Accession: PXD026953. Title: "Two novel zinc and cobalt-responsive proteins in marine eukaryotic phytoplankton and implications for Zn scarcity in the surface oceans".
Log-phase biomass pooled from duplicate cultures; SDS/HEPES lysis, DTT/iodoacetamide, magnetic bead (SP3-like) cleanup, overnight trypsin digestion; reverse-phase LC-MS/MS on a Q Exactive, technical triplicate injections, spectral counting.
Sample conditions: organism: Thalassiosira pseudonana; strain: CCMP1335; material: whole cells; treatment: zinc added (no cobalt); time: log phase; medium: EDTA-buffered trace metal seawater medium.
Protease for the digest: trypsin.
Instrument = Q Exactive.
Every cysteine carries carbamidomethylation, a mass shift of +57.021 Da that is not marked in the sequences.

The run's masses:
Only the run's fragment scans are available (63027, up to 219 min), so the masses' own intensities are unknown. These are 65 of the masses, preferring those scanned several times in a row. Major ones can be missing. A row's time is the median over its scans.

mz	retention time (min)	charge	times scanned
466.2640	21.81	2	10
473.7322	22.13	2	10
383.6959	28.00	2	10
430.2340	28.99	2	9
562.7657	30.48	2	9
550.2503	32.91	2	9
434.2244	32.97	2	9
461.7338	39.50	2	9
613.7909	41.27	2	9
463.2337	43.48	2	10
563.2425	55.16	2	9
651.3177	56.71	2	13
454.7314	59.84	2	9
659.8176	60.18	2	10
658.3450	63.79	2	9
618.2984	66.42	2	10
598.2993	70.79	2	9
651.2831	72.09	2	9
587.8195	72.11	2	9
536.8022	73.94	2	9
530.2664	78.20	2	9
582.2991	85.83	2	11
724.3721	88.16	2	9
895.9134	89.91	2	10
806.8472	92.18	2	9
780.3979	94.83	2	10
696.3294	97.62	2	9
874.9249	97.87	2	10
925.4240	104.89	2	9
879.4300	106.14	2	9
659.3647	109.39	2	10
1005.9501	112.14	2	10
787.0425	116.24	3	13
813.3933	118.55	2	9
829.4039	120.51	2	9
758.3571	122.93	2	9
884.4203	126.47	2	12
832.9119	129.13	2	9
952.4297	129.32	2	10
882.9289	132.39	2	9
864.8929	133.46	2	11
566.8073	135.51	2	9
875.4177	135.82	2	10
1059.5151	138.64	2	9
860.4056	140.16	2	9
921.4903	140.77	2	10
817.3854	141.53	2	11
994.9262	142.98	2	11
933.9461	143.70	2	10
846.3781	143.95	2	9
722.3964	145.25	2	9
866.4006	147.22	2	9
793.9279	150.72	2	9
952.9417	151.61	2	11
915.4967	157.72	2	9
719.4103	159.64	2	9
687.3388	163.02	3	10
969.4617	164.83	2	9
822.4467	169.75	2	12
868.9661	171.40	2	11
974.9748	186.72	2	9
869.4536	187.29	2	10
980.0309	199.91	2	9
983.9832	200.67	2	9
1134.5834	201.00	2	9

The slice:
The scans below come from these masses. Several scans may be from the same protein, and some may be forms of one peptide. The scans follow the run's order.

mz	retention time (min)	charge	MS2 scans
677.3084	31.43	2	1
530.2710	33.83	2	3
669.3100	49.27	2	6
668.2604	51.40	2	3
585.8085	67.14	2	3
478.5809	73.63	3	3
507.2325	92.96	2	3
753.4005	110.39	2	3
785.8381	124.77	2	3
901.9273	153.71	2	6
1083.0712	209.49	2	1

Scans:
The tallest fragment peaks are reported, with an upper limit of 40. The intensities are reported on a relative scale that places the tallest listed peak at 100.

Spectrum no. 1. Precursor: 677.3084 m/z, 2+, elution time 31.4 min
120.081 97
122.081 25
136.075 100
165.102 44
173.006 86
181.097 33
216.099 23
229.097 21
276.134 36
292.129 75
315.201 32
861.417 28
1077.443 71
Peak identities:
861.417 y7
292.129 b2
136.075 imm(Y)
Call: YQSNPEVM(ox)NQK, probability 60%
From: Membrane insertase YidC/Oxa/ALB C-terminal domain-containing protein (THAPSDRAFT_22546, B8C1R9, Thalassiosira pseudonana), if the peptide is right

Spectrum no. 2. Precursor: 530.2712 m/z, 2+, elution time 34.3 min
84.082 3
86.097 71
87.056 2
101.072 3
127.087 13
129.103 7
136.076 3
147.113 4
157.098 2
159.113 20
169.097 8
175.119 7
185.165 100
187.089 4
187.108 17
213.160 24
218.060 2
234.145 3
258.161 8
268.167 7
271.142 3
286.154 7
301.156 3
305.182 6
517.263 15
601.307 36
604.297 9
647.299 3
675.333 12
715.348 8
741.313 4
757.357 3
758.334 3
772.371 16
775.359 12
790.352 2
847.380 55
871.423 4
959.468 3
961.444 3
Peak identities:
147.113 y1
234.145 y2
305.182 y3
517.263 y5
604.297 y6
675.333 y7
790.352 y8
847.380 y9
213.160 b2
129.103 y1-H2O
185.165 a2
84.082 imm(K-NH3)
86.097 imm(L/I)
Call: VIGDASPDASK, probability 99%
From: Thioredoxin f (Trx-f, B8BVB7, Thalassiosira pseudonana)

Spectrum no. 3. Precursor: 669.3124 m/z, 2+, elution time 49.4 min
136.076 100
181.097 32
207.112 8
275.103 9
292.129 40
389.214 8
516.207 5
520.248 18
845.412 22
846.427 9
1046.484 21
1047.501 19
Peak identities:
389.214 y3
520.248 y4
845.412 y7
1046.484 y9
292.129 b2
275.103 b2-NH3
136.076 imm(Y)
Call: YQSNPEVMNQK, probability 90%
From: Membrane insertase YidC/Oxa/ALB C-terminal domain-containing protein (THAPSDRAFT_22546, B8C1R9, Thalassiosira pseudonana)

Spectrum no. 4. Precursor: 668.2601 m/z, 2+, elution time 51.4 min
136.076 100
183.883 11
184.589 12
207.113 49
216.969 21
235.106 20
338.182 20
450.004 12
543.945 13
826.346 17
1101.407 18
Peak identities:
338.182 y2
826.346 y6
1101.407 y8
235.106 b2
207.113 a2
136.076 imm(Y)
Call: YADCTEEEYR, probability 90%
From: Cathepsin propeptide inhibitor domain-containing protein (THAPSDRAFT_4439, B8BZA2, Thalassiosira pseudonana)

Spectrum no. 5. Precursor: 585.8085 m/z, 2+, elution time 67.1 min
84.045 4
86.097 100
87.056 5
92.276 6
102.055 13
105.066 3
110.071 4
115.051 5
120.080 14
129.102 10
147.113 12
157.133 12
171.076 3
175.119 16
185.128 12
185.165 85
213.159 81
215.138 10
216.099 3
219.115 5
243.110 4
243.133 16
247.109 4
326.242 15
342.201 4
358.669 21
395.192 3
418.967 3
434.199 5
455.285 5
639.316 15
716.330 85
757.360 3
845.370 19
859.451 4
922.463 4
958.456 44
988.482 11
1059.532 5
Peak identities:
175.119 y1
434.199 y4
716.330 y7
358.669 y7 2+
845.370 y8
958.456 y9
213.159 b2
326.242 b3
455.285 b4
185.165 a2
215.138 LE-CO internal
216.099 AGS internal
243.110 NAG internal
243.133 LE internal
342.201 VLE internal
84.045 imm(E-H2O)
86.097 imm(L/I)
87.056 imm(N)
102.055 imm(E)
Call: IVLEPNAGSDR, probability 99%
From: RanGAP, ran-binding protein 1-like protein (THAPSDRAFT_37047, B8CAX3, Thalassiosira pseudonana)

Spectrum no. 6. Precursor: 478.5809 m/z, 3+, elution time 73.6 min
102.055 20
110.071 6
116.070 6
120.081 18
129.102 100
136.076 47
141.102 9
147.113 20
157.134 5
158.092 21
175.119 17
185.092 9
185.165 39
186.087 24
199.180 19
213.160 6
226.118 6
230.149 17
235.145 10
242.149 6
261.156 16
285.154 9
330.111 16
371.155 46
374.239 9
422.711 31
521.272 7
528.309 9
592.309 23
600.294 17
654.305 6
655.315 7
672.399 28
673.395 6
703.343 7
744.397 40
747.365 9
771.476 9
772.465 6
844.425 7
Peak identities:
147.113 y1
261.156 y2
374.239 y3
521.272 y4
592.309 y5
230.149 b2
600.294 b6
129.102 y1-H2O
528.309 y5-CH4SO
703.343 y6-H2O
102.055 imm(E)
Call: TKPSADLEAM(ox)INK, probability 99%
From: Superoxide dismutase (THAPSDRAFT_32874, B8BXP6, Thalassiosira pseudonana)

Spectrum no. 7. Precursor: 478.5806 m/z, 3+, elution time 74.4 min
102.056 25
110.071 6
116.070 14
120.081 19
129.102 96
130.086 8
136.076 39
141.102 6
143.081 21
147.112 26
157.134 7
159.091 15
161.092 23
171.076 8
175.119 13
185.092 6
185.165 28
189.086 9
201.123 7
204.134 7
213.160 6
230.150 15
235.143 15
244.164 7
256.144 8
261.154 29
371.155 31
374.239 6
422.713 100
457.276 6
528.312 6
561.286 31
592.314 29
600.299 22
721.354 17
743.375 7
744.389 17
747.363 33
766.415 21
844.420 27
The same precursor as scan 6. The peaks in common include that scan's b2, b6, y1, y2, y3 and y5.
Peak identities:
147.112 y1
261.154 y2
374.239 y3
592.314 y5
721.354 y6
230.150 b2
600.299 b6
129.102 y1-H2O
130.086 y1-NH3
457.276 y4-CH4SO
528.312 y5-CH4SO
102.056 imm(E)
Call: TKPSADLEAM(ox)INK, probability 99%
From: Superoxide dismutase (THAPSDRAFT_32874, B8BXP6, Thalassiosira pseudonana)

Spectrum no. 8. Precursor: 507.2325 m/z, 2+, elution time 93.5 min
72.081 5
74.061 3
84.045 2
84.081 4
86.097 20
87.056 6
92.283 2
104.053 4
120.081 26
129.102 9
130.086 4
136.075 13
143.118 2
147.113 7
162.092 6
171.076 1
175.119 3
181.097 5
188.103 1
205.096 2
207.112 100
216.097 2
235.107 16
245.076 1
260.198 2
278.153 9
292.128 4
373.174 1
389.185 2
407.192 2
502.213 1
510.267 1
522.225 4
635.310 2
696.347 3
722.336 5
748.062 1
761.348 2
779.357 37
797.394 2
Peak identities:
147.113 y1
278.153 y2
407.192 y3
522.225 y4
635.310 y5
722.336 y6
779.357 y7
235.107 b2
292.128 b3
129.102 y1-H2O
130.086 y1-NH3
389.185 y3-H2O
761.348 y7-H2O
207.112 a2
205.096 FG internal
245.076 DE internal
373.174 GSLD internal
84.045 imm(E-H2O)
84.081 imm(K-NH3)
86.097 imm(L/I)
104.053 imm(M)
120.081 imm(F)
Call: SFGSLDEMK, probability 99%
From: Superoxide dismutase (THAPSDRAFT_32874, B8BXP6, Thalassiosira pseudonana)

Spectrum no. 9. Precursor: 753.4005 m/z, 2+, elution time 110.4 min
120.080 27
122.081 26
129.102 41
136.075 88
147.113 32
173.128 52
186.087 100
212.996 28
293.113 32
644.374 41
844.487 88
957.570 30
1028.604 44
Peak identities:
147.113 y1
644.374 y7
844.487 y9
957.570 y10
1028.604 y11
186.087 b2
129.102 y1-H2O
293.113 YE internal
136.075 imm(Y)
Call: ANYEAITVANVAAAK, probability 90%
From: Cathepsin propeptide inhibitor domain-containing protein (THAPSDRAFT_4439, B8BZA2, Thalassiosira pseudonana)

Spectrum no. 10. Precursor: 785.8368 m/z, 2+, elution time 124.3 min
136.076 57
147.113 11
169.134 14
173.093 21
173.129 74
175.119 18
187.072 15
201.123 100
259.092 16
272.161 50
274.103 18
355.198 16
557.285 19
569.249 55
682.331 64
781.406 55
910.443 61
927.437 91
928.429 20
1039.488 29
Peak identities:
175.119 y1
569.249 y4
682.331 y5
781.406 y6
910.443 y7
1039.488 y8
274.103 b3
Call: SGEEEEEVLCSFR, probability 99%
From: RanGAP, ran-binding protein 1-like protein (THAPSDRAFT_37047, B8CAX3, Thalassiosira pseudonana)

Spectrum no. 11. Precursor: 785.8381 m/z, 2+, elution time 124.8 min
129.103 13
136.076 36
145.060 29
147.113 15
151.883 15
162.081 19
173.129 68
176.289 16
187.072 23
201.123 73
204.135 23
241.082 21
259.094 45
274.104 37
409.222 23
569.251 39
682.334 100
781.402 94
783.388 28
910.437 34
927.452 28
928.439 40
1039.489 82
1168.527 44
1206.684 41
The same precursor as scan 10 and at about the same time. Shared peaks include that scan's b3, y4, y5, y6, y7 and y8.
Peak identities:
409.222 y3
569.251 y4
682.334 y5
781.402 y6
910.437 y7
1039.489 y8
1168.527 y9
145.060 b2
274.104 b3
187.072 GE internal
241.082 EE-H2O internal
259.094 EE internal
Call: SGEEEEEVLCSFR, probability 99%
From: RanGAP, ran-binding protein 1-like protein (THAPSDRAFT_37047, B8CAX3, Thalassiosira pseudonana)

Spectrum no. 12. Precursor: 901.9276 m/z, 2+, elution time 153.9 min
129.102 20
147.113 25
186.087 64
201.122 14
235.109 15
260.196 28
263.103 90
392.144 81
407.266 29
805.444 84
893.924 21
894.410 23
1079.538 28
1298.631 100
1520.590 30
Peak identities:
147.113 y1
260.196 y2
407.266 y3
805.444 y7
1298.631 y11
263.103 b2
392.144 b3
129.102 y1-H2O
1079.538 y9-NH3
235.109 a2
201.122 LS internal
Call: FDELSDQYPDSVFIK, probability 99%
From: Thioredoxin f (Trx-f, B8BVB7, Thalassiosira pseudonana)

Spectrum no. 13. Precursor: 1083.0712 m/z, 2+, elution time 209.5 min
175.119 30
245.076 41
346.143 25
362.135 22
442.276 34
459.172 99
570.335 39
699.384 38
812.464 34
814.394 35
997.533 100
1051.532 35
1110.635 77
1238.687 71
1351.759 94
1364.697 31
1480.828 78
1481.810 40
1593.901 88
Peak identities:
175.119 y1
442.276 y4
570.335 y6
699.384 y7
812.464 y8
997.533 y10
1110.635 y11
1238.687 y12
1351.759 y13
1480.828 y14
1593.901 y15
245.076 b2
459.172 b4
814.394 b7
Call: DEVDILELQLNALEAGPAVR, probability 99%
From: Superoxide dismutase (THAPSDRAFT_32874, B8BXP6, Thalassiosira pseudonana)

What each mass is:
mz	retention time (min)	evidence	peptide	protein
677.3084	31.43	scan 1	YQSNPEVM(ox)NQK (uncertain)	Membrane insertase YidC/Oxa/ALB C-terminal domain-containing protein (B8C1R9), if the peptide is right
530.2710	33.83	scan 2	VIGDASPDASK	Trx-f
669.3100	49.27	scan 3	YQSNPEVMNQK	Membrane insertase YidC/Oxa/ALB C-terminal domain-containing protein (B8C1R9)
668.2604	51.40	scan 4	YADCTEEEYR	Cathepsin propeptide inhibitor domain-containing protein (B8BZA2)
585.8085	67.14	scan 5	IVLEPNAGSDR	RanGAP, ran-binding protein 1-like protein (B8CAX3)
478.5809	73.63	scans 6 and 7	TKPSADLEAM(ox)INK	Superoxide dismutase (B8BXP6)
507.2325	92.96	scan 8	SFGSLDEMK	Superoxide dismutase (B8BXP6)
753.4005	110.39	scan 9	ANYEAITVANVAAAK	Cathepsin propeptide inhibitor domain-containing protein (B8BZA2)
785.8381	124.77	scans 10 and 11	SGEEEEEVLCSFR	RanGAP, ran-binding protein 1-like protein (B8CAX3)
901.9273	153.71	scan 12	FDELSDQYPDSVFIK	Trx-f
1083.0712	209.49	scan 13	DEVDILELQLNALEAGPAVR	Superoxide dismutase (B8BXP6)

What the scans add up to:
- Scans 2 and 12: 2 peptides of Thioredoxin f (Trx-f, B8BVB7, Thalassiosira pseudonana). These scans cover residues 78-103 of its 144 residues.
- Scans 4 and 9: 2 peptides of Cathepsin propeptide inhibitor domain-containing protein (THAPSDRAFT_4439, B8BZA2, Thalassiosira pseudonana). These scans cover residues 81-95 and 263-272 of its 998 residues.
- Scans 5, 10 and 11: 2 peptides of RanGAP, ran-binding protein 1-like protein (THAPSDRAFT_37047, B8CAX3, Thalassiosira pseudonana). These scans cover residues 64-76 and 137-147 of its 188 residues.
- Scans 6, 7, 8 and 13: 3 peptides of Superoxide dismutase (THAPSDRAFT_32874, B8BXP6, Thalassiosira pseudonana). These scans cover residues 73-92 and 117-138 of its 243 residues.